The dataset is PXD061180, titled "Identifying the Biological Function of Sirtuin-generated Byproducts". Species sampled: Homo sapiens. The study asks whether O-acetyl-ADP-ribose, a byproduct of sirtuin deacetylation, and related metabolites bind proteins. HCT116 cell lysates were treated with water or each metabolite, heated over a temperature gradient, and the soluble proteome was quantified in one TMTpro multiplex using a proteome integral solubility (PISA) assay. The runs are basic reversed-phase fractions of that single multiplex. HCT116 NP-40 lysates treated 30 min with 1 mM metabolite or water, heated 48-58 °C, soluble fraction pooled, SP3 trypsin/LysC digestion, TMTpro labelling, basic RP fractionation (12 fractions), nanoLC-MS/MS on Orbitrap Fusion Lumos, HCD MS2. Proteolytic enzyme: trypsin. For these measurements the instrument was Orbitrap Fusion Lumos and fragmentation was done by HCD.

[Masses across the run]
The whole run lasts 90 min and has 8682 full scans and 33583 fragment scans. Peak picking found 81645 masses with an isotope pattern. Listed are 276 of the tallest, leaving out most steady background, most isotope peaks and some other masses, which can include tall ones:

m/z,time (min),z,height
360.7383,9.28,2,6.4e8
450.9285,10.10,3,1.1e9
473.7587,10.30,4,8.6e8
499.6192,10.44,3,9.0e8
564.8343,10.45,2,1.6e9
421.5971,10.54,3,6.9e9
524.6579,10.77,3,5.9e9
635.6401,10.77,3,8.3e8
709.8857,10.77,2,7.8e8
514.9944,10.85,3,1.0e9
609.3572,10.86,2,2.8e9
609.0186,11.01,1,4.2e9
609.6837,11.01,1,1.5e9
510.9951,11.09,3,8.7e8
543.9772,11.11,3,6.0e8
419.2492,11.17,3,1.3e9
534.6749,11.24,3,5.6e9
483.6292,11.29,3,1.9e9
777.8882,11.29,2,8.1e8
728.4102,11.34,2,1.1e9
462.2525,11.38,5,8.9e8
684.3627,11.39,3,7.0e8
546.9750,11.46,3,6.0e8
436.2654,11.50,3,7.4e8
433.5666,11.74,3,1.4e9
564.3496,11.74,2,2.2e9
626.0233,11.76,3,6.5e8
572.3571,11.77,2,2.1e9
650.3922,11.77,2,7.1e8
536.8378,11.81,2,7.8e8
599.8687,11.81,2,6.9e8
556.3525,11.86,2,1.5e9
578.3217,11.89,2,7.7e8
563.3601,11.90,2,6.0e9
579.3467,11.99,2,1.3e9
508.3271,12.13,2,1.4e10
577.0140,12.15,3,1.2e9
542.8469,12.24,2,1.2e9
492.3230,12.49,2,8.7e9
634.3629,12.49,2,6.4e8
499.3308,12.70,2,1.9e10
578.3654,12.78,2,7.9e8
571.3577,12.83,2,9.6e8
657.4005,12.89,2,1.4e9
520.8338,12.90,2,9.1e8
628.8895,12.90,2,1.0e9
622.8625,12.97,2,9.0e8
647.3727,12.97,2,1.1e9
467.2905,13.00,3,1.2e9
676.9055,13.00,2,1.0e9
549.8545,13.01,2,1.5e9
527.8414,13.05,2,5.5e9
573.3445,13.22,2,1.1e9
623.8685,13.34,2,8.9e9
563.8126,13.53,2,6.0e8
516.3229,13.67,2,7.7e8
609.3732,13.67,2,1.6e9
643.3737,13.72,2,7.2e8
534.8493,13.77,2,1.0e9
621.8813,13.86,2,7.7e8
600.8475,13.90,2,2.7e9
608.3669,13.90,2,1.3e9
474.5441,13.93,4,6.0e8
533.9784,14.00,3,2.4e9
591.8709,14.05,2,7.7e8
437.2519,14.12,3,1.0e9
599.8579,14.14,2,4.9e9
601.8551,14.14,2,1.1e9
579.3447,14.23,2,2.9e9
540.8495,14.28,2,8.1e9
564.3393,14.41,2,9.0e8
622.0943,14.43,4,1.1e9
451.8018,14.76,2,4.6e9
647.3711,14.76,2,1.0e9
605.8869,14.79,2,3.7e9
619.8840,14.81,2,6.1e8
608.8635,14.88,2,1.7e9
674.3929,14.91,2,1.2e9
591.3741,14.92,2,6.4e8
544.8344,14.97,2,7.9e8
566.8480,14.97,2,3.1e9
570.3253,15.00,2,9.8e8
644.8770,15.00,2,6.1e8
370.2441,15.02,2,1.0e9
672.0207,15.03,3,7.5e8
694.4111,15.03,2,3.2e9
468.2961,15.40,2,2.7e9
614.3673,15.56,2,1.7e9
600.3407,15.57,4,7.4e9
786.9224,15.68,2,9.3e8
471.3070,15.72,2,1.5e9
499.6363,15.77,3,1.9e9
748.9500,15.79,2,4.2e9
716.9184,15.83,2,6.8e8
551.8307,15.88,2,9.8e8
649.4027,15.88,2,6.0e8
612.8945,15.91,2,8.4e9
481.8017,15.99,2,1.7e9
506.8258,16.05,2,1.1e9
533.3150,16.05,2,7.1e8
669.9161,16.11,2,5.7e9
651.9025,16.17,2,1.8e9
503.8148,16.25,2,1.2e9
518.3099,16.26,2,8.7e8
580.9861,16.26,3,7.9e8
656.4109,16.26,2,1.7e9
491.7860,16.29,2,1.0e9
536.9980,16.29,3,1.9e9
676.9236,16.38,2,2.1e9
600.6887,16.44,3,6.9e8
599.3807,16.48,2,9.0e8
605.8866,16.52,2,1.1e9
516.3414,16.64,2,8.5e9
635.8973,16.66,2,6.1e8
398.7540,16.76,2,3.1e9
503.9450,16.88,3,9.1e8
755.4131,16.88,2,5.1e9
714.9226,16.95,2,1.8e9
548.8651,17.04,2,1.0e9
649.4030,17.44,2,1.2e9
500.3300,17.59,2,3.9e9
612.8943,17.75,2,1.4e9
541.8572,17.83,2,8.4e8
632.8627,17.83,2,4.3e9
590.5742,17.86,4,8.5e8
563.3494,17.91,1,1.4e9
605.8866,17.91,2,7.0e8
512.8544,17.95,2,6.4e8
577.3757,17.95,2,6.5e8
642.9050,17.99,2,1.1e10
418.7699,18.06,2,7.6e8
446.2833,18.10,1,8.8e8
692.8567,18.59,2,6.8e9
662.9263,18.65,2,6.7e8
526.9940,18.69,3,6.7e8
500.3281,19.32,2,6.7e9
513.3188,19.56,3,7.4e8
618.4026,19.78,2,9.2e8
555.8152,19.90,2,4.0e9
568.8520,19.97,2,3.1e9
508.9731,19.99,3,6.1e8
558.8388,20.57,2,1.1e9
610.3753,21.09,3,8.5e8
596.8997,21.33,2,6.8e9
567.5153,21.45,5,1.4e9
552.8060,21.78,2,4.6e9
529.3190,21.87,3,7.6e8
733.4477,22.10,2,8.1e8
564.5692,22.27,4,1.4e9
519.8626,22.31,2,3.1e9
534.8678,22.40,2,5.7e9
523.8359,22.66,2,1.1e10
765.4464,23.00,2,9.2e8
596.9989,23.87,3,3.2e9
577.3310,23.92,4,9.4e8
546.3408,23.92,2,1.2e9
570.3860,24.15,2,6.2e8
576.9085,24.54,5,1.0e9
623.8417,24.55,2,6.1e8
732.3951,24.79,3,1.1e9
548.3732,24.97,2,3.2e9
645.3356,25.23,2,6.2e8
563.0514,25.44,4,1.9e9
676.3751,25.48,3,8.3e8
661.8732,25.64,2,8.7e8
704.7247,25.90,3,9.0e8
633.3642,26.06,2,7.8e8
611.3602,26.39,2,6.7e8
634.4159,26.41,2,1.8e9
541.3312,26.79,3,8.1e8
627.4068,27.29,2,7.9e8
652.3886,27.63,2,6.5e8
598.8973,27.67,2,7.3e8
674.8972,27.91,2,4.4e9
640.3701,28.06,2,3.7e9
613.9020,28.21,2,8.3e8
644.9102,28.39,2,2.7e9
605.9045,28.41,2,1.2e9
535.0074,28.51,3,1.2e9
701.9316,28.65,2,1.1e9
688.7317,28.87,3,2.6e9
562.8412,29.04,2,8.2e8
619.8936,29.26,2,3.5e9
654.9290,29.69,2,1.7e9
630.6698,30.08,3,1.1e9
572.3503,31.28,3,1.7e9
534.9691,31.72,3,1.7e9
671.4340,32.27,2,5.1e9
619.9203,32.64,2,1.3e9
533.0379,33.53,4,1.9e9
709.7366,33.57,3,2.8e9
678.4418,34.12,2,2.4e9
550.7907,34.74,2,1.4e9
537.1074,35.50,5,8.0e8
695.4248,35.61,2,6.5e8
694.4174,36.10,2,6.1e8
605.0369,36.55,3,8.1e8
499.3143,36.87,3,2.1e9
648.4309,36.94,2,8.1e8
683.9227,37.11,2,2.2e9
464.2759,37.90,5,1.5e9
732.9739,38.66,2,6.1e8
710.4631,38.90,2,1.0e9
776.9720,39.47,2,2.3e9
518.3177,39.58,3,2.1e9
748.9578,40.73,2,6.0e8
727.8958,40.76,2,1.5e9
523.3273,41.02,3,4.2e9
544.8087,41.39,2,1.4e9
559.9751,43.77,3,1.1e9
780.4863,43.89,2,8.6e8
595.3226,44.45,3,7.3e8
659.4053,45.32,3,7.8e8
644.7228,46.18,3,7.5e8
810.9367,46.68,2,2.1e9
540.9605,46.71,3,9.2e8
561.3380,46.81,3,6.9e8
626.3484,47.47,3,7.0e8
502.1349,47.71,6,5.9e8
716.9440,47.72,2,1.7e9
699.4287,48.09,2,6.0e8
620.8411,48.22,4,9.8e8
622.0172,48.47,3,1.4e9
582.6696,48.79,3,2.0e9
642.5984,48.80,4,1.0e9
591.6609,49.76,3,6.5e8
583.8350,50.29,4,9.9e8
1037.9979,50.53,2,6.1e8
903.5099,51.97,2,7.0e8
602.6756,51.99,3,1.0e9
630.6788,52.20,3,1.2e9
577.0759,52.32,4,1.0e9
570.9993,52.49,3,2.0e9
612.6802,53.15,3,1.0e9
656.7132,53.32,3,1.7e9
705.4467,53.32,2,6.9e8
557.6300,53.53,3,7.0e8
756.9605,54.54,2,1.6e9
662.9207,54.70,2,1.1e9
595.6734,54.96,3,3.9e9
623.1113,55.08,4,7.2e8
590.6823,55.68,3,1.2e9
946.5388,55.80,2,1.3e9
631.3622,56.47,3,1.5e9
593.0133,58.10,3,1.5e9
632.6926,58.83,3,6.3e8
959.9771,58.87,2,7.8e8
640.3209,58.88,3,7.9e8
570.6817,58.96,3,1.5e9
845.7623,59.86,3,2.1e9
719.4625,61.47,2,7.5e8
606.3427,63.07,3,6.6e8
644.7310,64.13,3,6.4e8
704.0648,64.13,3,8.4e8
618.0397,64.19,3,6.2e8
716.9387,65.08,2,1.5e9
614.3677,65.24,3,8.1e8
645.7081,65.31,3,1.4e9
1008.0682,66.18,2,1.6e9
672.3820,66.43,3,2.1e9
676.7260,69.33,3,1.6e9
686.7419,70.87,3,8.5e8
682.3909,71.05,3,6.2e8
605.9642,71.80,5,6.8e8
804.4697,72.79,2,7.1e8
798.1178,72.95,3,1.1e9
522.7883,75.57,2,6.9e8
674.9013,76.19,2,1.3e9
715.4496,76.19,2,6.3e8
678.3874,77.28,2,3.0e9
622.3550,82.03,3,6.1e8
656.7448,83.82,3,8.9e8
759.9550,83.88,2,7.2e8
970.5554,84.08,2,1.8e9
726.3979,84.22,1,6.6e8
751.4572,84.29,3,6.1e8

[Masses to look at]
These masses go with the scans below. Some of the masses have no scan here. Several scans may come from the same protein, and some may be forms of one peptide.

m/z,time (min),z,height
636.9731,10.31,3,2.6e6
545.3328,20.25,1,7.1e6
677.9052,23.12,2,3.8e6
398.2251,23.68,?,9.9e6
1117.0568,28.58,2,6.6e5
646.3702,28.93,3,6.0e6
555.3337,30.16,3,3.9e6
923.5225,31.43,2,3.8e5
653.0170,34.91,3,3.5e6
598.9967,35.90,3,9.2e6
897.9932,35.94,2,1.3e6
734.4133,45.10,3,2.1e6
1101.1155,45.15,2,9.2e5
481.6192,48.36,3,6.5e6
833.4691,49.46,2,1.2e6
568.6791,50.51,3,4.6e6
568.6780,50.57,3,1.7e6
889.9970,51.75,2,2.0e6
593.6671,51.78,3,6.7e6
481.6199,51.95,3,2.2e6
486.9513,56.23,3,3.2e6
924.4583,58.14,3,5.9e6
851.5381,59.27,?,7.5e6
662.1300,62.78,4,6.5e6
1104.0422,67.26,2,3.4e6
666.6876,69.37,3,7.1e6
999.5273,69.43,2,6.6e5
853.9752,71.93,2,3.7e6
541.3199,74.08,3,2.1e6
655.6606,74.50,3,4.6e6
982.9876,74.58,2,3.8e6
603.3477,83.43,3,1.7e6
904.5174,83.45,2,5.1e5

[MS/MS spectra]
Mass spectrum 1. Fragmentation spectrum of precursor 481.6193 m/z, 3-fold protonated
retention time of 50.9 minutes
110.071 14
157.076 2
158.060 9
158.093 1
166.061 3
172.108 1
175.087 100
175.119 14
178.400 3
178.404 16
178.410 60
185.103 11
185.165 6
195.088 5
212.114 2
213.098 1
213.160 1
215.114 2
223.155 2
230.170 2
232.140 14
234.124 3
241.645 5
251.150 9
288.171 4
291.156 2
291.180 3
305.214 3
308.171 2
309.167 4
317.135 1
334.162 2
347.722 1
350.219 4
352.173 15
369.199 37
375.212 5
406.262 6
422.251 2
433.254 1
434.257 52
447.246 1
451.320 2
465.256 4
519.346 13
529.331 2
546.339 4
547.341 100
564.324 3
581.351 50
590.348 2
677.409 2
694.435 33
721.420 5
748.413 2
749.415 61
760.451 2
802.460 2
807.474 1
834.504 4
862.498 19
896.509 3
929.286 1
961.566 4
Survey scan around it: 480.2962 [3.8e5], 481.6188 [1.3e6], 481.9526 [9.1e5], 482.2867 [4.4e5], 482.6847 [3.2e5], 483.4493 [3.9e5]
Annotated peaks:
175.119  y1
232.140  y2
369.199  y3
185.103  y3^2
241.645  y4^2
581.351  y5
291.180  y5^2
694.435  y6
347.722  y6^2
896.509  y7
434.257  b1
547.341  b2
749.415  b3
862.498  b4
961.566  b5
158.093  y1-NH3
215.114  y2-NH3
352.173  y3-NH3
465.256  y4-NH3
564.324  y5-NH3
677.409  y6-NH3
529.331  b2-H2O
406.262  a1
519.346  a2
721.420  a3
834.504  a4
185.165  internal LV-CO
195.088  internal HG
213.160  internal LV
223.155  internal IH-CO
251.150  internal IH
308.171  internal IHG
350.219  internal VIH
110.071  immonium H
305.214  whole tag
Rank 1: (+304.21)-ELW(+15.99)LVIHGR
Reliability: fairly confident
Other contenders: none close
Protein: Cytochrome b5 type B (CYB5B, O43169)

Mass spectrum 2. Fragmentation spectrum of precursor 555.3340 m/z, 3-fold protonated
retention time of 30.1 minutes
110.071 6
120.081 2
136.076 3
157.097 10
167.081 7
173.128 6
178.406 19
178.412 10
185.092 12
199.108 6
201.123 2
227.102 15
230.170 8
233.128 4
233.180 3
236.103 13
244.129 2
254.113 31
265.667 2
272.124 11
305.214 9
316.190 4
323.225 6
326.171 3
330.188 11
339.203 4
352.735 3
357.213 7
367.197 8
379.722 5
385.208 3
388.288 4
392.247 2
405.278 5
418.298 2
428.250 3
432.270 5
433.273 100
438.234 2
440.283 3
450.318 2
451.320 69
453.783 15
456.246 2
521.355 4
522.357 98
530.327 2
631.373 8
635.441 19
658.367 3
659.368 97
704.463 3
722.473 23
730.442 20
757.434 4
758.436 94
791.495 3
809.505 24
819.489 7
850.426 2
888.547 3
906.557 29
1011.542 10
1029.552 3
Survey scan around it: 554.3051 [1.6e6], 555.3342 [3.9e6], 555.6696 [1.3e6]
Annotated peaks:
451.320  y1
522.357  y2
635.441  y3
722.473  y4
809.505  y5
906.557  y6
453.783  y6^2
433.273  b1
530.327  b2
659.368  b3
758.436  b4
1029.552  b7
704.463  y4-H2O
352.735  y4-H2O^2
791.495  y5-H2O
888.547  y6-H2O
1011.542  b7-H2O
405.278  a1
631.373  a3
730.442  a4
157.097  internal PS-CO
167.081  internal PS-H2O
173.128  internal SL-CO
185.092  internal PS
199.108  internal PE-CO
201.123  internal SL
227.102  internal PE
254.113  internal PSS-H2O
272.124  internal PSS
326.171  internal PEV
385.208  internal PSSL
456.246  internal PSSLA
305.214  whole tag
Rank 1: (+304.21)-QPEVPSSLAK(+304.21)
Reliability: confident
Other contenders: none close
Protein: Protein Niban 1 (NIBAN1, Q9BZQ8)

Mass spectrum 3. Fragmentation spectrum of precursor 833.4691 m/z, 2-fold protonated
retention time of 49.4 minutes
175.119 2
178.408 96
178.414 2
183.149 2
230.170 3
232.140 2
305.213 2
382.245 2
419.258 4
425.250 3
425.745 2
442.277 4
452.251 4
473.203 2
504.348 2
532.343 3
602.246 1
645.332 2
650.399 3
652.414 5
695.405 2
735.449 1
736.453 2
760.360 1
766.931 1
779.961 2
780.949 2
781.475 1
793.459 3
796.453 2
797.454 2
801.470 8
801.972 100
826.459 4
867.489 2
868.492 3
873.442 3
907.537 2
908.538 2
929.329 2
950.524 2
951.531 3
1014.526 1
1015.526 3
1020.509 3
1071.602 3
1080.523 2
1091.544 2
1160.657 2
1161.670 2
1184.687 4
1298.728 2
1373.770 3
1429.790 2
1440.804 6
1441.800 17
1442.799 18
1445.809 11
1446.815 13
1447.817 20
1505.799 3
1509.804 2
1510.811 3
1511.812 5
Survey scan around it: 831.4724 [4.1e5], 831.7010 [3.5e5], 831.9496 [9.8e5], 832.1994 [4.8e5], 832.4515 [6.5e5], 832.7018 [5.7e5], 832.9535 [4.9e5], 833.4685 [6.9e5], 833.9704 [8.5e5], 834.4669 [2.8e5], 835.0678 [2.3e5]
Annotated peaks:
175.119  y1
232.140  y2
442.277  y4
652.414  y6
419.258  b1
532.343  b2
695.405  b3
796.453  b4
867.489  b5
1014.526  b6
425.250  y4-NH3
735.449  y7-CH4SO
907.537  y9-CH4SO
950.524  b6-CH4SO
1160.657  b8-CH4SO
504.348  a2
801.470  precursor-CH4SO^2
305.213  whole tag
797.454  b4 iso1
908.538  y9-CH4SO iso1
1161.670  b8-CH4SO iso1
Rank 1: (+304.21)-NLYTAM(+15.99)PLPIGR
Reliability: fairly confident
Other contenders: none close
Protein: Protein argonaute-2 (AGO2, Q9UKV8)
Likely interfering peptide: (+304.21)-M(+15.99)PPYDEQTQAFIDAAQEAR/3 at m/z 834.41, with y6 645.332, y7 760.360, y8 873.442, y9 1020.509, y10 1091.544

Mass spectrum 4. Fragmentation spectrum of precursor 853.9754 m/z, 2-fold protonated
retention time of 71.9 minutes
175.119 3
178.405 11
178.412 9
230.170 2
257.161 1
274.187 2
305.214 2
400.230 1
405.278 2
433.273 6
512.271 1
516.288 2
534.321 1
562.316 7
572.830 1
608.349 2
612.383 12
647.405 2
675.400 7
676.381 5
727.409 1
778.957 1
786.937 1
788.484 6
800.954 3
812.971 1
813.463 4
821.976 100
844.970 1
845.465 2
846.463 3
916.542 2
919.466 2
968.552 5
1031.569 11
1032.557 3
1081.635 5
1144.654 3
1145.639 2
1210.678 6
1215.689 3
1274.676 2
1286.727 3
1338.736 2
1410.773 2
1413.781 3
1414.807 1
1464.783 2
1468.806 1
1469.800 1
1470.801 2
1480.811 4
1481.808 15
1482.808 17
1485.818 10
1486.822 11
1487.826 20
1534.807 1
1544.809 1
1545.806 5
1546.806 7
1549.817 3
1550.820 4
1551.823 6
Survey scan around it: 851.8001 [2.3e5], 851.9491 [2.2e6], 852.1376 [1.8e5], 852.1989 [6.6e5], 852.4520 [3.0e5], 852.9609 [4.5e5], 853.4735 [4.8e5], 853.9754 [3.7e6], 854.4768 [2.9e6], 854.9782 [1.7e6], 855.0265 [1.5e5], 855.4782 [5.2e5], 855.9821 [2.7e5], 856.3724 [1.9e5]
Annotated peaks:
175.119  y1
274.187  y2
676.381  y6
919.466  y8
1032.557  y9
1145.639  y10
1274.676  y11
433.273  b1
562.316  b2
675.400  b3
788.484  b4
916.542  b5
1031.569  b6
1144.654  b7
1215.689  b8
1286.727  b9
257.161  y2-NH3
612.383  y6-CH4SO
727.409  y7-CH4SO
968.552  y9-CH4SO
1081.635  y10-CH4SO
1210.678  y11-CH4SO
405.278  a1
534.321  a2
647.405  a3
821.976  precursor-CH4SO^2
844.970  precursor-H2O^2
845.465  precursor-NH3^2
305.214  whole tag
Rank 1: (+304.21)-QEIIQDLAAM(+15.99)VR
Reliability: fairly confident
Other contenders: (+304.21)-QEIIQDLASMVR - doubtful
More than one sequence is compatible with the scan.
Protein: Protein argonaute-2 (AGO2, Q9UKV8)

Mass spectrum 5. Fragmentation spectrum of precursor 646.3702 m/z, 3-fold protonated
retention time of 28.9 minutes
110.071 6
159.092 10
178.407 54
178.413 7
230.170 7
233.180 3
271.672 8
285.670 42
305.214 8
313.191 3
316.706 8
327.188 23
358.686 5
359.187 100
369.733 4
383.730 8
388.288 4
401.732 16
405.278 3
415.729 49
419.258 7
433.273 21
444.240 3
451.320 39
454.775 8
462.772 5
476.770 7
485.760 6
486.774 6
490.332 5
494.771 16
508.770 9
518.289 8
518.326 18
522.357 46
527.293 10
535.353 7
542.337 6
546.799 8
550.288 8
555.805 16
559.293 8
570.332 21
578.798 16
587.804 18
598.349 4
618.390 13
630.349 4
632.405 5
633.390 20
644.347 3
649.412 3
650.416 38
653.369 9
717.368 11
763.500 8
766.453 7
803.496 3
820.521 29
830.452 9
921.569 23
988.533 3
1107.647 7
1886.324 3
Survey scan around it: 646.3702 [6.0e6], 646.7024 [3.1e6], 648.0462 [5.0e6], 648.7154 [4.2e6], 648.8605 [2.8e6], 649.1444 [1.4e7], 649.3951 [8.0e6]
Annotated peaks:
451.320  y1
522.357  y2
650.416  y3
763.500  y4
820.521  y5
921.569  y6
1107.647  y7
433.273  b1
570.332  b2
285.670  b2^2
717.368  b3
359.187  b3^2
830.452  b4
415.729  b4^2
508.770  b5^2
559.293  b6^2
587.804  b7^2
644.347  b8^2
632.405  y3-H2O
633.390  y3-NH3
803.496  y5-NH3
653.369  b3-CH4SO
766.453  b4-CH4SO
550.288  b6-H2O^2
578.798  b7-H2O^2
405.278  a1
542.337  a2
110.071  immonium H
159.092  immonium W
305.214  whole tag
Rank 1: (+304.21)-QHM(+15.99)LWTGIQAK(+304.21)
Reliability: confident
Other contenders: none close
Protein: DNA-directed RNA polymerase III subunit RPC5 (POLR3E, Q9NVU0)

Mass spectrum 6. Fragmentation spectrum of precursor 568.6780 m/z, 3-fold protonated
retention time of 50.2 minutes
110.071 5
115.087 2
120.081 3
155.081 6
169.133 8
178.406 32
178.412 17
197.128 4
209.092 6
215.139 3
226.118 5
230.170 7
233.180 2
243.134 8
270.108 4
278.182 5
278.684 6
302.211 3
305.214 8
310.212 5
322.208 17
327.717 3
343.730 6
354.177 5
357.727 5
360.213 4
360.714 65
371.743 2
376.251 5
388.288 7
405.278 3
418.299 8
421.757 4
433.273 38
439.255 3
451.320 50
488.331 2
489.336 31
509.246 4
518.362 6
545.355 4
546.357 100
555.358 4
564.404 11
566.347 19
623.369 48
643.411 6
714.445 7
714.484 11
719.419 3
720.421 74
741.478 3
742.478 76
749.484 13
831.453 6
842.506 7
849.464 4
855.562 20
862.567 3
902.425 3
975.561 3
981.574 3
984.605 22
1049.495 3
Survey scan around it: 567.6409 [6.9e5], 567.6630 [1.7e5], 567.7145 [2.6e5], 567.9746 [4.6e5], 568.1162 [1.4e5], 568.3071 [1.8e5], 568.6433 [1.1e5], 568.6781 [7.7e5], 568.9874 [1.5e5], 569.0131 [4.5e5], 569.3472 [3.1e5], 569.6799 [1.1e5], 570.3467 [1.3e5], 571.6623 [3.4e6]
Annotated peaks:
451.320  y1
566.347  y2
623.369  y3
720.421  y4
360.714  y4^2
849.464  y5
433.273  b1
546.357  b2
643.411  b3
742.478  b4
855.562  b5
984.605  b6
831.453  y5-H2O
405.278  a1
518.362  a2
714.484  a4
155.081  internal PG
169.133  internal PV-CO
197.128  internal PV
215.139  internal LE-CO
243.134  internal LE
270.108  internal PGD
310.212  internal LPV
439.255  internal PVLE
305.214  whole tag
Rank 1: (+304.21)-QLPVLEPGDK(+304.21)
Reliability: confident
Other contenders: none close
Protein: Rab9 effector protein with kelch motifs (RABEPK, Q7Z6M1)

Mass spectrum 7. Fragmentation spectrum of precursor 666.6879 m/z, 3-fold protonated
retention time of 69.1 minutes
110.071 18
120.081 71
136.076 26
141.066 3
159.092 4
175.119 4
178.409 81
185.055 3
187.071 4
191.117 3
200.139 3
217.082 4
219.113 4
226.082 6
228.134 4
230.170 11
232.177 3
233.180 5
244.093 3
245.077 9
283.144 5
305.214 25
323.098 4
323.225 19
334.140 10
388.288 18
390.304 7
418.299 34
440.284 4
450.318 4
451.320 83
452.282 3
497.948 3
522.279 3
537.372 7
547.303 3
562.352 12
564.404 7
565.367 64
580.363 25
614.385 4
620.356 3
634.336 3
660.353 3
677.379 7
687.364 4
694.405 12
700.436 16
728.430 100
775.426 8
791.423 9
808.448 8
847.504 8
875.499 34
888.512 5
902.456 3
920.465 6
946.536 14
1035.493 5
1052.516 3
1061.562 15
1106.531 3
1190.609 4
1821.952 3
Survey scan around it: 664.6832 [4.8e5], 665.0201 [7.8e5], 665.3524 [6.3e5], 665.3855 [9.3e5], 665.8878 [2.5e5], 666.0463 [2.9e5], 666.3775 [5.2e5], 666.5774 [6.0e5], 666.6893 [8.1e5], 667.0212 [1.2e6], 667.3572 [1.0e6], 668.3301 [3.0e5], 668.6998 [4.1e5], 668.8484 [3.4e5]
Annotated peaks:
451.320  y1
580.363  y2
694.405  y3
808.448  y4
1052.516  y6
418.299  b1
565.367  b2
728.430  b3
875.499  b4
946.536  b5
1061.562  b6
1190.609  b7
562.352  y2-H2O
677.379  y3-NH3
791.423  y4-NH3
920.465  y5-NH3
1035.493  y6-NH3
1106.531  y7-NH3
390.304  a1
537.372  a2
700.436  a3
847.504  a4
187.071  internal AD
191.117  internal FA-CO
217.082  internal DE-CO
219.113  internal FA
226.082  internal EN-H2O
244.093  internal EN
245.077  internal DE
334.140  internal FAD
120.081  immonium F
136.076  immonium Y
305.214  whole tag
Rank 1: (+304.21)-LFYFADENNEK(+304.21)
Reliability: confident
Other contenders: none close
Protein: Translocating chain-associated membrane protein 2 (TRAM2, Q15035)

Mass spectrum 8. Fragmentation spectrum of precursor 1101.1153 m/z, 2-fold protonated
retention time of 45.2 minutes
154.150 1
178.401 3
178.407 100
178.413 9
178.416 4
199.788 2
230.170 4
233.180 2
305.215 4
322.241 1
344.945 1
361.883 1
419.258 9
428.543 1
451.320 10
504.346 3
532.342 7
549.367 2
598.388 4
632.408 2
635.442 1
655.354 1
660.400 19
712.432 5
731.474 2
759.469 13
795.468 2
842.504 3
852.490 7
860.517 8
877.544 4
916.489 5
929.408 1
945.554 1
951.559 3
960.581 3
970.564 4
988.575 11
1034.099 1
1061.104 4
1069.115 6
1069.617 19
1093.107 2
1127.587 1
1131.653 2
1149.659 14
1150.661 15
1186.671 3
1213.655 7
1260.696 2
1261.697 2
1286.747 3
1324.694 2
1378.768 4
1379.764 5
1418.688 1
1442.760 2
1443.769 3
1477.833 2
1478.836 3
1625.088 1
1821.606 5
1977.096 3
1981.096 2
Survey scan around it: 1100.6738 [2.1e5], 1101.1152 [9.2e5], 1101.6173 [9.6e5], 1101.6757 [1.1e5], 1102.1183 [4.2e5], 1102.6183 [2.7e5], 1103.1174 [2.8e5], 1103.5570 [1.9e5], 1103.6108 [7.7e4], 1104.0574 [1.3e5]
Annotated peaks:
451.320  y1
598.388  y2
712.432  y3
916.489  y5
1213.655  y8
1442.760  y10
419.258  b1
532.342  b2
660.400  b3
759.469  b4
860.517  b5
988.575  b6
1186.671  b8
795.468  y4-CH4SO
852.490  y5-CH4SO
951.559  y6-CH4SO
1149.659  y8-CH4SO
1324.694  y9-NH3
1378.768  y10-CH4SO
1477.833  y11-CH4SO
842.504  b5-H2O
970.564  b6-H2O
504.346  a2
632.408  a3
731.474  a4
960.581  a6
1069.115  precursor-CH4SO^2
305.215  whole tag
1150.661  y8-CH4SO iso1
1379.764  y10-CH4SO iso1
1443.769  y10 iso1
1478.836  y11-CH4SO iso1
Rank 1: (+304.21)-NLQVTQPTVGM(+15.99)NFK(+304.21)
Reliability: confident
Other contenders: none close
Protein: Small ribosomal subunit protein eS17 (RPS17, P08708)

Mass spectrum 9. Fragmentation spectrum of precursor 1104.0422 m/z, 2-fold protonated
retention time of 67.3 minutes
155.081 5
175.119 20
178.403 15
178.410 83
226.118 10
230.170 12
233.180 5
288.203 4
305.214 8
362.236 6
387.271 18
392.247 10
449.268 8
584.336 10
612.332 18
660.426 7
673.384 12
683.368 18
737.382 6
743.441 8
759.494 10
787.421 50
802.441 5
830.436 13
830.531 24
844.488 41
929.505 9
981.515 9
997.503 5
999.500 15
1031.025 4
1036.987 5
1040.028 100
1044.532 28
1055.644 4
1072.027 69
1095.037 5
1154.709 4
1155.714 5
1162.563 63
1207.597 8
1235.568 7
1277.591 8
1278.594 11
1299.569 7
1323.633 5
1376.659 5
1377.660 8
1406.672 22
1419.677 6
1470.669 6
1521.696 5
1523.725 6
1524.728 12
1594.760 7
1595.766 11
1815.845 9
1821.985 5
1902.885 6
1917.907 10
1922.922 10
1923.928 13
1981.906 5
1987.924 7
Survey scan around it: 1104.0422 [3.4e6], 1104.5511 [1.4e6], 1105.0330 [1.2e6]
Annotated peaks:
175.119  y1
288.203  y2
787.421  y6
999.500  y8
1162.563  y9
1277.591  y10
1376.659  y11
1523.725  y12
1594.760  y13
392.247  b1
449.268  b2
612.332  b3
683.368  b4
830.436  b5
929.505  b6
1044.532  b7
1207.597  b8
1419.677  b10
584.336  a3
802.441  a5
1095.037  precursor-NH3^2
305.214  whole tag
1278.594  y10 iso1
1377.660  y11 iso1
1524.728  y12 iso1
1595.766  y13 iso1
Rank 1: (+304.21)-SGYAFVDYPDQNWAIR as its M+1 isotope
Reliability: fairly confident
Other contenders: none close
Protein: Insulin-like growth factor 2 mRNA-binding protein 2 (IGF2BP2, Q9Y6M1)

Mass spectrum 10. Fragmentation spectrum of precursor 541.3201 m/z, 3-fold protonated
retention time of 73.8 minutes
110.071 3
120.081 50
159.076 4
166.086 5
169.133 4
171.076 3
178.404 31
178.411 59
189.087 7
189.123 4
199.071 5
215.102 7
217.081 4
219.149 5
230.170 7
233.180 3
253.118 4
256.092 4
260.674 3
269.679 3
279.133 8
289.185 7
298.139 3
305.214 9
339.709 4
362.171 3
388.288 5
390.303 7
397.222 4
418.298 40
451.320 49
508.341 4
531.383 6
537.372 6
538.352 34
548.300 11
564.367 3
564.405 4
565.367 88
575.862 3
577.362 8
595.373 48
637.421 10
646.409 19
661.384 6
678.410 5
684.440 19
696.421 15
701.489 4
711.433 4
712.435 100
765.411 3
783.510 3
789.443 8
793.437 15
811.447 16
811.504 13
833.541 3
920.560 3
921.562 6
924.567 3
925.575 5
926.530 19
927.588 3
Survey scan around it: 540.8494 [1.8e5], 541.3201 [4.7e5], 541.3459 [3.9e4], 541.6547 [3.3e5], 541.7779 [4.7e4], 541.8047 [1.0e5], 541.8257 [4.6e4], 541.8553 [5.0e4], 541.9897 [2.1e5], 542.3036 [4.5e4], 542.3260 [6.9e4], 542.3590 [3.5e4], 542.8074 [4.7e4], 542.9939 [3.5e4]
Annotated peaks:
451.320  y1
538.352  y2
269.679  y2^2
595.373  y3
696.421  y4
811.447  y5
418.298  b1
565.367  b2
712.435  b3
811.504  b4
926.530  b5
260.674  y2-H2O^2
577.362  y3-H2O
289.185  y3-H2O^2
678.410  y4-H2O
339.709  y4-H2O^2
793.437  y5-H2O
397.222  y5-H2O^2
390.303  a1
537.372  a2
684.440  a3
783.510  a4
159.076  internal TG
189.087  internal DT-CO
199.071  internal DT-H2O
215.102  internal VD
217.081  internal DT
362.171  internal FVD
120.081  immonium F
305.214  whole tag
Rank 1: (+304.21)-LFFVDTGSK(+304.21)
Reliability: confident
Other contenders: none close
Protein: Ribosome biogenesis protein NOP53 (NOP53, Q9NZM5)

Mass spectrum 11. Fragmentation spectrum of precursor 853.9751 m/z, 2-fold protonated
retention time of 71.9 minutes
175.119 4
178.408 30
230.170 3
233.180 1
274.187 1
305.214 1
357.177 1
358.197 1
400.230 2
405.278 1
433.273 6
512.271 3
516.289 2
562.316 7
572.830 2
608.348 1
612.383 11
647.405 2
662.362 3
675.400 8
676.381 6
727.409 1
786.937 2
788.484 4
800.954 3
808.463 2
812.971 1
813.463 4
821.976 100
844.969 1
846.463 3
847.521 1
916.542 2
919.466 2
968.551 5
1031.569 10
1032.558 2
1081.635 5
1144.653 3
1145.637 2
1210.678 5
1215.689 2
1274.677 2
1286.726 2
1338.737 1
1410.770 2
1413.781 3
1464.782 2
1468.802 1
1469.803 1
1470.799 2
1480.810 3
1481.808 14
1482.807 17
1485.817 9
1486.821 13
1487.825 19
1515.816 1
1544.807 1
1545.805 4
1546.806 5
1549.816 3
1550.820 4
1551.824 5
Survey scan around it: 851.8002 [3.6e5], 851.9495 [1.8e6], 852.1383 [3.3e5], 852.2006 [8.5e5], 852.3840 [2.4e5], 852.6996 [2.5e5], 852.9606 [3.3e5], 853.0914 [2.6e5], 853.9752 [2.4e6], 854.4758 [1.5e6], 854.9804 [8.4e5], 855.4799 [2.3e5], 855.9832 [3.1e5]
Same precursor as scan 4 and at about the same time. Recurring here: that scan's b9, y1, y2, y6, y8, y9, y10 and y11.
Annotated peaks:
175.119  y1
274.187  y2
676.381  y6
919.466  y8
1032.558  y9
1145.637  y10
1274.677  y11
433.273  b1
562.316  b2
675.400  b3
788.484  b4
916.542  b5
1031.569  b6
1144.653  b7
1215.689  b8
1286.726  b9
612.383  y6-CH4SO
727.409  y7-CH4SO
968.551  y9-CH4SO
1081.635  y10-CH4SO
1210.678  y11-CH4SO
1515.816  b11-NH3
405.278  a1
647.405  a3
821.976  precursor-CH4SO^2
844.969  precursor-H2O^2
305.214  whole tag
Rank 1: (+304.21)-QEIIQDLAAM(+15.99)VR
Reliability: fairly confident
Other contenders: none close
Protein: Protein argonaute-2 (AGO2, Q9UKV8)

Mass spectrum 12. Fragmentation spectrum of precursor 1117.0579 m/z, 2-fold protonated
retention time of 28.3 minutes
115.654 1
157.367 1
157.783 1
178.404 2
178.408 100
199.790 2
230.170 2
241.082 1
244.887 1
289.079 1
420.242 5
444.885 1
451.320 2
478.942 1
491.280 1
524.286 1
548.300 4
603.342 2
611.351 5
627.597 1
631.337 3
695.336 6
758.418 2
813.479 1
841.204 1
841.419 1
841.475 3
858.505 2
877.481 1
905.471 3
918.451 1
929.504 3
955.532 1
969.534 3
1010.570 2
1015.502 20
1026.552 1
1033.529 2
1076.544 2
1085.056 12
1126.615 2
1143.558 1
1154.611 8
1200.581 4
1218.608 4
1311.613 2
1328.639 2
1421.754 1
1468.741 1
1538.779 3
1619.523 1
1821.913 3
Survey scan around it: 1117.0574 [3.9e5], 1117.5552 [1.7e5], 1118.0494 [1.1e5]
Annotated peaks:
451.320  y1
611.351  y2
758.418  y3
918.451  y4
1015.502  y5
1143.558  y6
1200.581  y7
1328.639  y8
1538.779  y10
420.242  b1
491.280  b2
548.300  b3
695.336  b4
905.471  b6
1033.529  b7
1218.608  b9
1311.613  y8-NH3
631.337  b4-CH4SO
841.475  b6-CH4SO
969.534  b7-CH4SO
1026.552  b8-CH4SO
1154.611  b9-CH4SO
877.481  a6
1085.056  precursor-CH4SO^2
524.286  internal PIQGQ
Rank 1: (+304.21)-DAGM(+15.99)PIQGQPC(+57.02)FC(+57.02)K(+304.21)
Reliability: confident
Other contenders: none close
Protein: Protein argonaute-2 (AGO2, Q9UKV8) (or a close relative)

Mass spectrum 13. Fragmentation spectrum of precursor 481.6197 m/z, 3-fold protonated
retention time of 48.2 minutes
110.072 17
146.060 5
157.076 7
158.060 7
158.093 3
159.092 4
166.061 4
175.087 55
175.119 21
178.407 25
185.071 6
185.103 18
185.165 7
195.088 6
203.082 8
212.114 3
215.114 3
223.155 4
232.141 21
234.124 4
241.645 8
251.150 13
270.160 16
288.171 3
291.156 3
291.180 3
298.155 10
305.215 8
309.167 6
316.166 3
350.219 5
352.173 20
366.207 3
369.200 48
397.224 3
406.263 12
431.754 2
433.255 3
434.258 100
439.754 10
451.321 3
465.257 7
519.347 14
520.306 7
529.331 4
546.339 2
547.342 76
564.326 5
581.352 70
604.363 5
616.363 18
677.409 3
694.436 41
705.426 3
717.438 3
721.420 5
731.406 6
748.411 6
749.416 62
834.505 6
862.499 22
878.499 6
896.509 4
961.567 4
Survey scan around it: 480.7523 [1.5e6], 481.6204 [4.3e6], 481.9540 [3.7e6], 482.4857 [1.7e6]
The same precursor as scan 1, but 3 min earlier. Shared peaks include that scan's y2, y3, y3^2, y4^2, y5, y5^2, y6 and y7.
Annotated peaks:
175.119  y1
232.141  y2
369.200  y3
185.103  y3^2
241.645  y4^2
581.352  y5
291.180  y5^2
694.436  y6
896.509  y7
434.258  b1
547.342  b2
749.416  b3
862.499  b4
961.567  b5
158.093  y1-NH3
215.114  y2-NH3
352.173  y3-NH3
465.257  y4-NH3
564.326  y5-NH3
677.409  y6-NH3
529.331  b2-H2O
731.406  b3-H2O
406.263  a1
519.347  a2
721.420  a3
834.505  a4
195.088  internal HG
223.155  internal IH-CO
251.150  internal IH
288.171  internal LW(+15.99)-CO
316.166  internal LW(+15.99)
350.219  internal VIH
110.072  immonium H
159.092  immonium W
305.215  whole tag
Rank 1: (+304.21)-ELW(+15.99)LVIHGR
Reliability: fairly confident
Other contenders: none close
Protein: Cytochrome b5 type B (CYB5B, O43169)

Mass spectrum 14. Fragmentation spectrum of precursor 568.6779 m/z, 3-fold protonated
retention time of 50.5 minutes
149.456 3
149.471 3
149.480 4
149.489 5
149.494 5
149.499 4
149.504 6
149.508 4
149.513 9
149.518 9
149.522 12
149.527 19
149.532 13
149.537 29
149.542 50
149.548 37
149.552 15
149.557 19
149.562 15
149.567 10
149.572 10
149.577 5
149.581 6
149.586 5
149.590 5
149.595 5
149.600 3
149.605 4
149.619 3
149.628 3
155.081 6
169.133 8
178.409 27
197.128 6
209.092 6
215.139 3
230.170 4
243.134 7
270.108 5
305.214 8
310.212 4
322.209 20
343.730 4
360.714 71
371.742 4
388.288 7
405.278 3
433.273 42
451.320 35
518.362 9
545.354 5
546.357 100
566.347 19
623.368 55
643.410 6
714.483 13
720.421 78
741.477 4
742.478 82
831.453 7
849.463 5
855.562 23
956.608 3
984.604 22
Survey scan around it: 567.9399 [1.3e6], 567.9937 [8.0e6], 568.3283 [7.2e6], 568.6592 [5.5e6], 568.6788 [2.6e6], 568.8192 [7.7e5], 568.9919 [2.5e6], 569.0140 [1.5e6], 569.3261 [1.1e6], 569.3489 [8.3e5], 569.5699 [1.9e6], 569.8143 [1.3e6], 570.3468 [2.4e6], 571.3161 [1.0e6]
The same precursor as scan 6 and at about the same time. The peaks in common include that scan's b5, b6, y1, y2, y3, y4, y4^2 and y5.
Annotated peaks:
451.320  y1
566.347  y2
623.368  y3
720.421  y4
360.714  y4^2
849.463  y5
433.273  b1
546.357  b2
643.410  b3
742.478  b4
855.562  b5
984.604  b6
831.453  y5-H2O
405.278  a1
518.362  a2
714.483  a4
956.608  a6
155.081  internal PG
169.133  internal PV-CO
197.128  internal PV
215.139  internal LE-CO
243.134  internal LE
270.108  internal PGD
310.212  internal LPV
305.214  whole tag
Rank 1: (+304.21)-QLPVLEPGDK(+304.21)
Reliability: confident
Other contenders: none close
Protein: Rab9 effector protein with kelch motifs (RABEPK, Q7Z6M1)

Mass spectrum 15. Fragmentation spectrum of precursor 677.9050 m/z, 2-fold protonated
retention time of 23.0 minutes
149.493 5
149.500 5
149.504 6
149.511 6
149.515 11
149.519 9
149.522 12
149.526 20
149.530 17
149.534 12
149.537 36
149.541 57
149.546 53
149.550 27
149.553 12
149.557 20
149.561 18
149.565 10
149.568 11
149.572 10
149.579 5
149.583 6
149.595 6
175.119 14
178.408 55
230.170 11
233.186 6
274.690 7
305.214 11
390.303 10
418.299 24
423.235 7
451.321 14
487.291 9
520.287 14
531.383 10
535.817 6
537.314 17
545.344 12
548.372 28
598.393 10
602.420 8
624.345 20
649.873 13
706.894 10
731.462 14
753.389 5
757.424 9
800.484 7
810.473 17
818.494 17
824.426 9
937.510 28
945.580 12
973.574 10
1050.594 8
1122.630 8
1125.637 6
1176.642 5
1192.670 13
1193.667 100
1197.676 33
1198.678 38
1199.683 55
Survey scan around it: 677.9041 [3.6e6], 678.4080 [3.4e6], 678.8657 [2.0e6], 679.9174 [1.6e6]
Annotated peaks:
175.119  y1
537.314  y5
624.345  y6
753.389  y7
824.426  y8
937.510  y9
418.299  b1
531.383  b2
602.420  b3
731.462  b4
818.494  b5
423.235  y4-NH3
520.287  y5-NH3
800.484  b5-H2O
390.303  a1
305.214  whole tag
Rank 1: (+304.21)-ILAESPPPAR
Reliability: confident
Other contenders: none close
Protein: Tripartite motif-containing protein 72 (TRIM72, Q6ZMU5)

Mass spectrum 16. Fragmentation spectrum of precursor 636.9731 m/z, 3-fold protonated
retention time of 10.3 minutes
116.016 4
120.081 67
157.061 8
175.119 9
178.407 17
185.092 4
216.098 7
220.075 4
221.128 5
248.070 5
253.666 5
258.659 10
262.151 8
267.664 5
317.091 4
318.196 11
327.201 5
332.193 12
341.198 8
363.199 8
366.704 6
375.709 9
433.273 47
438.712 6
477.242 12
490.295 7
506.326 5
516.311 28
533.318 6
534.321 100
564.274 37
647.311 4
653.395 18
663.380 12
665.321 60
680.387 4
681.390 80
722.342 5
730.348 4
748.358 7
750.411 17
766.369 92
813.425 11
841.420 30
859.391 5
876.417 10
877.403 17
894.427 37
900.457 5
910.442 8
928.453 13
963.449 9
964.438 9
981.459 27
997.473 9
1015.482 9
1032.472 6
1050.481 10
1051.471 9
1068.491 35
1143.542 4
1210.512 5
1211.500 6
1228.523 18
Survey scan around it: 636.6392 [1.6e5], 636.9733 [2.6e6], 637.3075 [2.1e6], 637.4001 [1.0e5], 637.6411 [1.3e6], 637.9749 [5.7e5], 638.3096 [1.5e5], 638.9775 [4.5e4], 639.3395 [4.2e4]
Annotated peaks:
175.119  y1
262.151  y2
363.199  y3
477.242  y4
564.274  y5
665.321  y6
766.369  y7
894.427  y8
981.459  y9
1068.491  y10
1228.523  y11
433.273  b1
534.321  b2
681.390  b3
841.420  b4
928.453  b5
1015.482  b6
1143.542  b7
647.311  y6-H2O
748.358  y7-H2O
876.417  y8-H2O
877.403  y8-NH3
438.712  y8-H2O^2
963.449  y9-H2O
964.438  y9-NH3
1050.481  y10-H2O
1051.471  y10-NH3
1210.512  y11-H2O
1211.500  y11-NH3
516.311  b2-H2O
663.380  b3-H2O
910.442  b5-H2O
997.473  b6-H2O
506.326  a2
653.395  a3
813.425  a4
900.457  a5
216.098  internal SQ
220.075  internal C(+57.02)S-CO
248.070  internal C(+57.02)S
120.081  immonium F
Rank 1: (+304.21)-QTFC(+57.02)SSQTTSNTSR
Reliability: confident
Other contenders: none close
Protein: DNA-directed RNA polymerase III subunit RPC5 (POLR3E, Q9NVU0)

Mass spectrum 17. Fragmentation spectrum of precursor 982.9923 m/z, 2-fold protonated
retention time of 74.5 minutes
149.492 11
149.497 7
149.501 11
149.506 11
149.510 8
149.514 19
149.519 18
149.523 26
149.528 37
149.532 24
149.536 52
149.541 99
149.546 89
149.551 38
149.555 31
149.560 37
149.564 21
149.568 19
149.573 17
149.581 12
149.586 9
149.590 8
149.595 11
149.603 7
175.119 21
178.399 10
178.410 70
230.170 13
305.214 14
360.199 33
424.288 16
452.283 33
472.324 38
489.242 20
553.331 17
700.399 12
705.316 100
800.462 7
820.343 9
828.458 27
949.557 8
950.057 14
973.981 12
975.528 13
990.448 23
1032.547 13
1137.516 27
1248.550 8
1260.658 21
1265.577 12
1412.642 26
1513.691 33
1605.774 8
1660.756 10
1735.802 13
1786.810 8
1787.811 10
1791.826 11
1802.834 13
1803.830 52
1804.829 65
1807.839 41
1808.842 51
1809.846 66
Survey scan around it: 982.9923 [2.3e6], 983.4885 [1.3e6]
Annotated peaks:
175.119  y1
360.199  y3
489.242  y4
705.316  y6
820.343  y7
990.448  y9
1137.516  y10
1265.577  y11
1412.642  y12
1513.691  y13
452.283  b1
553.331  b2
700.399  b3
828.458  b4
975.528  b5
1032.547  b6
1260.658  b8
1605.774  b11
1248.550  y11-NH3
424.288  a1
800.462  a4
973.981  precursor-H2O^2
305.214  whole tag
Rank 1: (+304.21)-FTFQFGLDSEEGQR
Reliability: confident
Other contenders: none close
Protein: DCN1-like protein 3 (DCUN1D3, Q8IWE4)

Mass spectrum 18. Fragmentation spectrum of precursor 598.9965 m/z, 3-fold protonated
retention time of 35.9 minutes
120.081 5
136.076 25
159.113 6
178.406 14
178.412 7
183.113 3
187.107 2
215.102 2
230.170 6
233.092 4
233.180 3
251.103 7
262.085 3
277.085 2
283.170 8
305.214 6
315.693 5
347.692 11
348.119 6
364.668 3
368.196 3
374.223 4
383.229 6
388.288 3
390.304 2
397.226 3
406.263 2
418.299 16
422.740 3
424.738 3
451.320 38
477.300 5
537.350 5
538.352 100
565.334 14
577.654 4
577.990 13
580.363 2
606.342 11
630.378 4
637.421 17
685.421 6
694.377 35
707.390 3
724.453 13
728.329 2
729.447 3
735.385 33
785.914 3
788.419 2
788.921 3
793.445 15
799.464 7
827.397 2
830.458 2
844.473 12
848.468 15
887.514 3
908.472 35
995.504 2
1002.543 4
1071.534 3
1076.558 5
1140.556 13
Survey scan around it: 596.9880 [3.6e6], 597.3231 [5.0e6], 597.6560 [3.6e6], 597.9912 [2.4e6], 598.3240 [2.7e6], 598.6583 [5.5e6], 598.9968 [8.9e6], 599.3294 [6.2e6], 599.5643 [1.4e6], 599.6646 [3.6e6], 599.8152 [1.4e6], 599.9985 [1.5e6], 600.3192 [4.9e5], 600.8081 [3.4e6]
Annotated peaks:
451.320  y1
538.352  y2
637.421  y3
724.453  y4
887.514  y5
1002.543  y6
418.299  b1
565.334  b2
694.377  b3
793.445  b4
908.472  b5
1071.534  b6
630.378  b3-CH4SO
729.447  b4-CH4SO
844.473  b5-CH4SO
1140.556  b7-H2O
390.304  a1
159.113  internal SV-CO
187.107  internal SV
215.102  internal VD
233.092  internal YS-H2O
251.103  internal YS
277.085  internal M(+15.99)E
136.076  immonium Y
305.214  whole tag
Rank 1: (+304.21)-IM(+15.99)EVDYSVSK(+304.21)
Reliability: confident
Other contenders: none close
Protein: Insulin-like growth factor 2 mRNA-binding protein 2 (IGF2BP2, Q9Y6M1)

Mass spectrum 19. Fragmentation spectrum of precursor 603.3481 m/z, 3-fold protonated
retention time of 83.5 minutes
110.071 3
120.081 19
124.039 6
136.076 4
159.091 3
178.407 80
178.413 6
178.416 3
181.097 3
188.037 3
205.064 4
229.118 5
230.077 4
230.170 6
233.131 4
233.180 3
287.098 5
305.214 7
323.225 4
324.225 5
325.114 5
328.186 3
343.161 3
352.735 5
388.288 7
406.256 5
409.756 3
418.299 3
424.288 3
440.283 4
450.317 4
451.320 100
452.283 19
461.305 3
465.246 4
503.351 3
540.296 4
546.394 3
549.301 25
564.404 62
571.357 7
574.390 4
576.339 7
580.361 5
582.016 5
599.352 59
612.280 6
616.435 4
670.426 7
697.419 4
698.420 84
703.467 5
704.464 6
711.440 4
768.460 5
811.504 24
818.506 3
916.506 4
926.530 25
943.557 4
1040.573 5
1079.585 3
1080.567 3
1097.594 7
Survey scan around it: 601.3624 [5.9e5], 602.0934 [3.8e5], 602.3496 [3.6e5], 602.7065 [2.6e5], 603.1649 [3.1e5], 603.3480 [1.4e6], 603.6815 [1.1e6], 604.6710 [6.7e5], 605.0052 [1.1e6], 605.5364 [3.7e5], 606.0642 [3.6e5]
Annotated peaks:
451.320  y1
564.404  y2
711.440  y3
768.460  y4
452.283  b1
599.352  b2
698.420  b3
811.504  b4
926.530  b5
1040.573  b6
1097.594  b7
546.394  y2-H2O
704.464  y4-CH4SO
818.506  y5-CH4SO
1079.585  b7-H2O
1080.567  b7-NH3
424.288  a1
571.357  a2
670.426  a3
582.016  precursor-CH4SO^3
205.064  internal GM(+15.99)
229.118  internal LD
230.077  internal DN
287.098  internal DNG
328.186  internal VLD
343.161  internal LDN
120.081  immonium F
305.214  whole tag
Rank 1: (+304.21)-FFVLDNGM(+15.99)LK(+304.21)
Reliability: confident
Other contenders: none close
Protein: Oxysterol-binding protein-related protein 6 (OSBPL6, Q9BZF3)

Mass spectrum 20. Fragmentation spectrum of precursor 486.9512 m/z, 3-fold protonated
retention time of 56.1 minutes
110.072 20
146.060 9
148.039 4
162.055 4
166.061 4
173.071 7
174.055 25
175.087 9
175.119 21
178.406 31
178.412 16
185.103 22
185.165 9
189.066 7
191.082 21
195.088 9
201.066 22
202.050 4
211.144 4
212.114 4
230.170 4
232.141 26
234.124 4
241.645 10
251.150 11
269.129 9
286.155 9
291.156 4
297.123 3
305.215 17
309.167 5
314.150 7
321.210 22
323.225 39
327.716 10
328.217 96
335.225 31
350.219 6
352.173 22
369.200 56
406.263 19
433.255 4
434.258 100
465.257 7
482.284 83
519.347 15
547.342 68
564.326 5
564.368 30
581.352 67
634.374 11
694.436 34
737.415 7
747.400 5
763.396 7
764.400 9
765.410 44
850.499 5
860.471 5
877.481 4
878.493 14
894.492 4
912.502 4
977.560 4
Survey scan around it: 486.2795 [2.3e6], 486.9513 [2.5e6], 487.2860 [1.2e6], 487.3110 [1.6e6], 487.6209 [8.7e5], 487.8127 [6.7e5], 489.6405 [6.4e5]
Against scan 13, this peptide measures about 15.99 Da heavier. Recurring here: scan 13's b2, y1, y2, y3, y3^2, y4^2, y5 and y6. Shifted by that mass: scan 13's b3 to 765.410, b4 to 878.493, b5 to 977.560, y7 to 912.502.
Annotated peaks:
175.119  y1
232.141  y2
369.200  y3
185.103  y3^2
482.284  y4
241.645  y4^2
581.352  y5
694.436  y6
912.502  y7
434.258  b1
547.342  b2
765.410  b3
878.493  b4
977.560  b5
352.173  y3-NH3
465.257  y4-NH3
564.326  y5-NH3
747.400  b3-H2O
406.263  a1
519.347  a2
737.415  a3
850.499  a4
195.088  internal HG
251.150  internal IH
350.219  internal VIH
110.072  immonium H
305.215  whole tag
Rank 1: (+304.21)-ELW(+31.99)LVIHGR
Reliability: fairly confident
Other contenders: none close
Protein: Cytochrome b5 type B (CYB5B, O43169)

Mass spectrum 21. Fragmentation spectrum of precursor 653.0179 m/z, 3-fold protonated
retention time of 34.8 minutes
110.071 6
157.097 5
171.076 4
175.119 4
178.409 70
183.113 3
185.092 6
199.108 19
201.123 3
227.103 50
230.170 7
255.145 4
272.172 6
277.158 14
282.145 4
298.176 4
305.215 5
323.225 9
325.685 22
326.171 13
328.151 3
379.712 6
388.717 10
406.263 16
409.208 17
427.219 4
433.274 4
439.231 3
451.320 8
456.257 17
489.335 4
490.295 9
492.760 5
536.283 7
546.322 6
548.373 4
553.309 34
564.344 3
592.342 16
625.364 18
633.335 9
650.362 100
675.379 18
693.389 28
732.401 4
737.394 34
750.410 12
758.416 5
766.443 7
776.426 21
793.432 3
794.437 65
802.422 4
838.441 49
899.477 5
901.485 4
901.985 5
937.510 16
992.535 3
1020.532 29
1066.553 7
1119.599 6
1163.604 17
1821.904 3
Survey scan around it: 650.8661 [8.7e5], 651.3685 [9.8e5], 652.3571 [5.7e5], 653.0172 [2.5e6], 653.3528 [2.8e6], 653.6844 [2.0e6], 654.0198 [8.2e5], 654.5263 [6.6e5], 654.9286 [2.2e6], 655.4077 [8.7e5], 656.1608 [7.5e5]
Annotated peaks:
175.119  y1
272.172  y2
456.257  y4
553.309  y5
277.158  y5^2
650.362  y6
325.685  y6^2
737.394  y7
838.441  y8
937.510  y9
1066.553  y10
1163.604  y11
406.263  b1
592.342  b2
693.389  b3
794.437  b4
1020.532  b6
1119.599  b7
255.145  y2-NH3
439.231  y4-NH3
536.283  y5-NH3
633.335  y6-NH3
675.379  b3-H2O
776.426  b4-H2O
564.344  a2
766.443  a4
992.535  a6
157.097  internal SP-CO
183.113  internal VT-H2O
185.092  internal SP
199.108  internal TP
201.123  internal VT
227.103  internal PE
282.145  internal SPP
326.171  internal PEV
328.151  internal TPE
427.219  internal TPEV
305.215  whole tag
Rank 1: (+304.21)-TWTTPEVTSPPPSPR
Reliability: confident
Other contenders: none close
Protein: Rab9 effector protein with kelch motifs (RABEPK, Q7Z6M1)

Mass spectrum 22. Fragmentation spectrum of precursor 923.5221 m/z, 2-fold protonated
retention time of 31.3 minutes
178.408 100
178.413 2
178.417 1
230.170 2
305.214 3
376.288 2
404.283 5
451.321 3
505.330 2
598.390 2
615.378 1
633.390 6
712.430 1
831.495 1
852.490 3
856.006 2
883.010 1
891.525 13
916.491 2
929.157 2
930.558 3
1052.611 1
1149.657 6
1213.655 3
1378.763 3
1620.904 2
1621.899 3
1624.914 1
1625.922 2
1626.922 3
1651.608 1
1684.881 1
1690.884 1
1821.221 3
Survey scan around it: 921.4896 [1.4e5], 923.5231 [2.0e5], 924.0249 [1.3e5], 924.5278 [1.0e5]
Against scan 8, this peptide measures about 355.19 Da lighter. Shared peaks include that scan's y1, y2, y3, y5 and y8. Shifted by that mass: scan 8's b4 to 404.283 (b1 here), b5 to 505.330 (b2 here), b6 to 633.390 (b3 here), b8 to 831.495 (b5 here).
Annotated peaks:
451.321  y1
598.390  y2
712.430  y3
916.491  y5
1213.655  y8
404.283  b1
505.330  b2
633.390  b3
831.495  b5
930.558  b6
852.490  y5-CH4SO
1052.611  y7-CH4SO
1149.657  y8-CH4SO
1378.763  y10-CH4SO
615.378  b3-H2O
376.288  a1
891.525  precursor-CH4SO^2
305.214  whole tag
Rank 1: (+304.21)-VTQPTVGM(+15.99)NFK(+304.21)
Reliability: confident
Other contenders: none close
Protein: Small ribosomal subunit protein eS17 (RPS17, P08708)

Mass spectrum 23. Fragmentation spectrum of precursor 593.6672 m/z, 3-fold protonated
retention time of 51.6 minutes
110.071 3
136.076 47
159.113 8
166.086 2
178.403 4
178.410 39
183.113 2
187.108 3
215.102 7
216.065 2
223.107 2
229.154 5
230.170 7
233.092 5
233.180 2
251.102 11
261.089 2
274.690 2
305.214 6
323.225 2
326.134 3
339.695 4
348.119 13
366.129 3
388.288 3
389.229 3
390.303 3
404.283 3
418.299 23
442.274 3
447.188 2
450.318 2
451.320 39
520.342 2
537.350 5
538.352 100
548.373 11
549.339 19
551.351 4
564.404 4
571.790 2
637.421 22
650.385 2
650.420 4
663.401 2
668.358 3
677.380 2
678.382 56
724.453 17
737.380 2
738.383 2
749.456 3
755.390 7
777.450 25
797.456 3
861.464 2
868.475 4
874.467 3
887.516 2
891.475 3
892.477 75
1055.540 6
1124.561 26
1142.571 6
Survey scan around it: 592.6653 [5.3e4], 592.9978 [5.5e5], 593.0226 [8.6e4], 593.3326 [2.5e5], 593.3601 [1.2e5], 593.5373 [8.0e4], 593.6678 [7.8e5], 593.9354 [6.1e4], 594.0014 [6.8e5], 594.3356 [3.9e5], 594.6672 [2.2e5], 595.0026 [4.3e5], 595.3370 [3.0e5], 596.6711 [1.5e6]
Relative to scan 18, the neutral mass is about 15.99 Da lighter. Recurring here: that scan's b1, y1, y2, y3, y4 and y5. Shifted by that mass: that scan's b2 to 549.339, b3 to 678.382, b4 to 777.450, b5 to 892.477, b6 to 1055.540.
Annotated peaks:
451.320  y1
538.352  y2
637.421  y3
724.453  y4
887.516  y5
418.299  b1
549.339  b2
678.382  b3
777.450  b4
892.477  b5
1055.540  b6
1142.571  b7
520.342  y2-H2O
874.467  b5-H2O
1124.561  b7-H2O
390.303  a1
650.385  a3
749.456  a4
159.113  internal SV-CO
187.108  internal SV
215.102  internal VD
223.107  internal YS-CO
233.092  internal YS-H2O
251.102  internal YS
261.089  internal ME
348.119  internal DYS-H2O
366.129  internal DYS
136.076  immonium Y
305.214  whole tag
Rank 1: (+304.21)-IMEVDYSVSK(+304.21)
Reliability: confident
Other contenders: none close
Protein: Insulin-like growth factor 2 mRNA-binding protein 2 (IGF2BP2, Q9Y6M1)

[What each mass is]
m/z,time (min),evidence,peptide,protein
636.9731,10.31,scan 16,(+304.21)-QTFC(+57.02)SSQTTSNTSR,POLR3E
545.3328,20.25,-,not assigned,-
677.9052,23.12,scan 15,(+304.21)-ILAESPPPAR,TRIM72
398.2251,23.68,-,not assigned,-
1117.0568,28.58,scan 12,(+304.21)-DAGM(+15.99)PIQGQPC(+57.02)FC(+57.02)K(+304.21),AGO2 (or a close relative)
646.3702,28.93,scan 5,(+304.21)-QHM(+15.99)LWTGIQAK(+304.21),POLR3E
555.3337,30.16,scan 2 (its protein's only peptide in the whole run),(+304.21)-QPEVPSSLAK(+304.21),NIBAN1 (rests on one peptide)
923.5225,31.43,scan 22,(+304.21)-VTQPTVGM(+15.99)NFK(+304.21),RPS17
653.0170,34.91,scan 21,(+304.21)-TWTTPEVTSPPPSPR,RABEPK
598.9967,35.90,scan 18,(+304.21)-IM(+15.99)EVDYSVSK(+304.21),IGF2BP2
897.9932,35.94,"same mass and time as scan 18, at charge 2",(+304.21)-IM(+15.99)EVDYSVSK(+304.21),IGF2BP2
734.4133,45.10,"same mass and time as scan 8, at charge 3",(+304.21)-NLQVTQPTVGM(+15.99)NFK(+304.21),RPS17
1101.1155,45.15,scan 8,(+304.21)-NLQVTQPTVGM(+15.99)NFK(+304.21),RPS17
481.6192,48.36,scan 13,(+304.21)-ELW(+15.99)LVIHGR,CYB5B
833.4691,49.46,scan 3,(+304.21)-NLYTAM(+15.99)PLPIGR,AGO2
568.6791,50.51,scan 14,(+304.21)-QLPVLEPGDK(+304.21),RABEPK
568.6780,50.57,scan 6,(+304.21)-QLPVLEPGDK(+304.21),RABEPK
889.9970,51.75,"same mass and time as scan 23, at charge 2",(+304.21)-IMEVDYSVSK(+304.21),IGF2BP2
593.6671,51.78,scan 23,(+304.21)-IMEVDYSVSK(+304.21),IGF2BP2
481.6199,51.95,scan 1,(+304.21)-ELW(+15.99)LVIHGR,CYB5B
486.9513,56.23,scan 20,(+304.21)-ELW(+31.99)LVIHGR,CYB5B
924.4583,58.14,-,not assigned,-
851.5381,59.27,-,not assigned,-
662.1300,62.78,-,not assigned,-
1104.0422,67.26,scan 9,(+304.21)-SGYAFVDYPDQNWAIR as its M+1 isotope,IGF2BP2
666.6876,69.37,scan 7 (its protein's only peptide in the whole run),(+304.21)-LFYFADENNEK(+304.21),TRAM2 (rests on one peptide)
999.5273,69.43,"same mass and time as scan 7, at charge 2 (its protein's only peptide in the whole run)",(+304.21)-LFYFADENNEK(+304.21),TRAM2 (rests on one peptide)
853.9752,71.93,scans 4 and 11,(+304.21)-QEIIQDLAAM(+15.99)VR,AGO2
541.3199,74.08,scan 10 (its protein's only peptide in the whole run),(+304.21)-LFFVDTGSK(+304.21),NOP53 (rests on one peptide)
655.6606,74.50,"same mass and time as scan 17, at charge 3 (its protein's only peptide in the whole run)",(+304.21)-FTFQFGLDSEEGQR,DCUN1D3 (rests on one peptide)
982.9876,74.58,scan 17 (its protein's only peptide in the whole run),(+304.21)-FTFQFGLDSEEGQR,DCUN1D3 (rests on one peptide)
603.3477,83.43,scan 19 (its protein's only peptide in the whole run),(+304.21)-FFVLDNGM(+15.99)LK(+304.21),OSBPL6 (rests on one peptide)
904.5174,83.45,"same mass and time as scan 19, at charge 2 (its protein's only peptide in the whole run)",(+304.21)-FFVLDNGM(+15.99)LK(+304.21),OSBPL6 (rests on one peptide)

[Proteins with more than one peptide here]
- Scans 3, 4, 11 and 12: 3 peptides of Protein argonaute-2 (AGO2, Q9UKV8). These scans cover residues 99-110, 480-493 and 636-647 of its 859 residues. 1 of the peptides could also come from a close relative.
- Scans 5 and 16: 2 peptides of DNA-directed RNA polymerase III subunit RPC5 (POLR3E, Q9NVU0). These scans cover residues 100-113 and 419-429 of its 708 residues.
- Scans 6, 14 and 21: 2 peptides of Rab9 effector protein with kelch motifs (RABEPK, Q7Z6M1). These scans cover residues 3-12 and 125-139 of its 372 residues.
- Scans 8 and 22: 2 peptides of Small ribosomal subunit protein eS17 (RPS17, P08708). These scans cover residues 116-129 of its 135 residues.
- Scans 9, 18 and 23: 2 peptides of Insulin-like growth factor 2 mRNA-binding protein 2 (IGF2BP2, Q9Y6M1). These scans cover residues 38-53 and 68-77 of its 599 residues.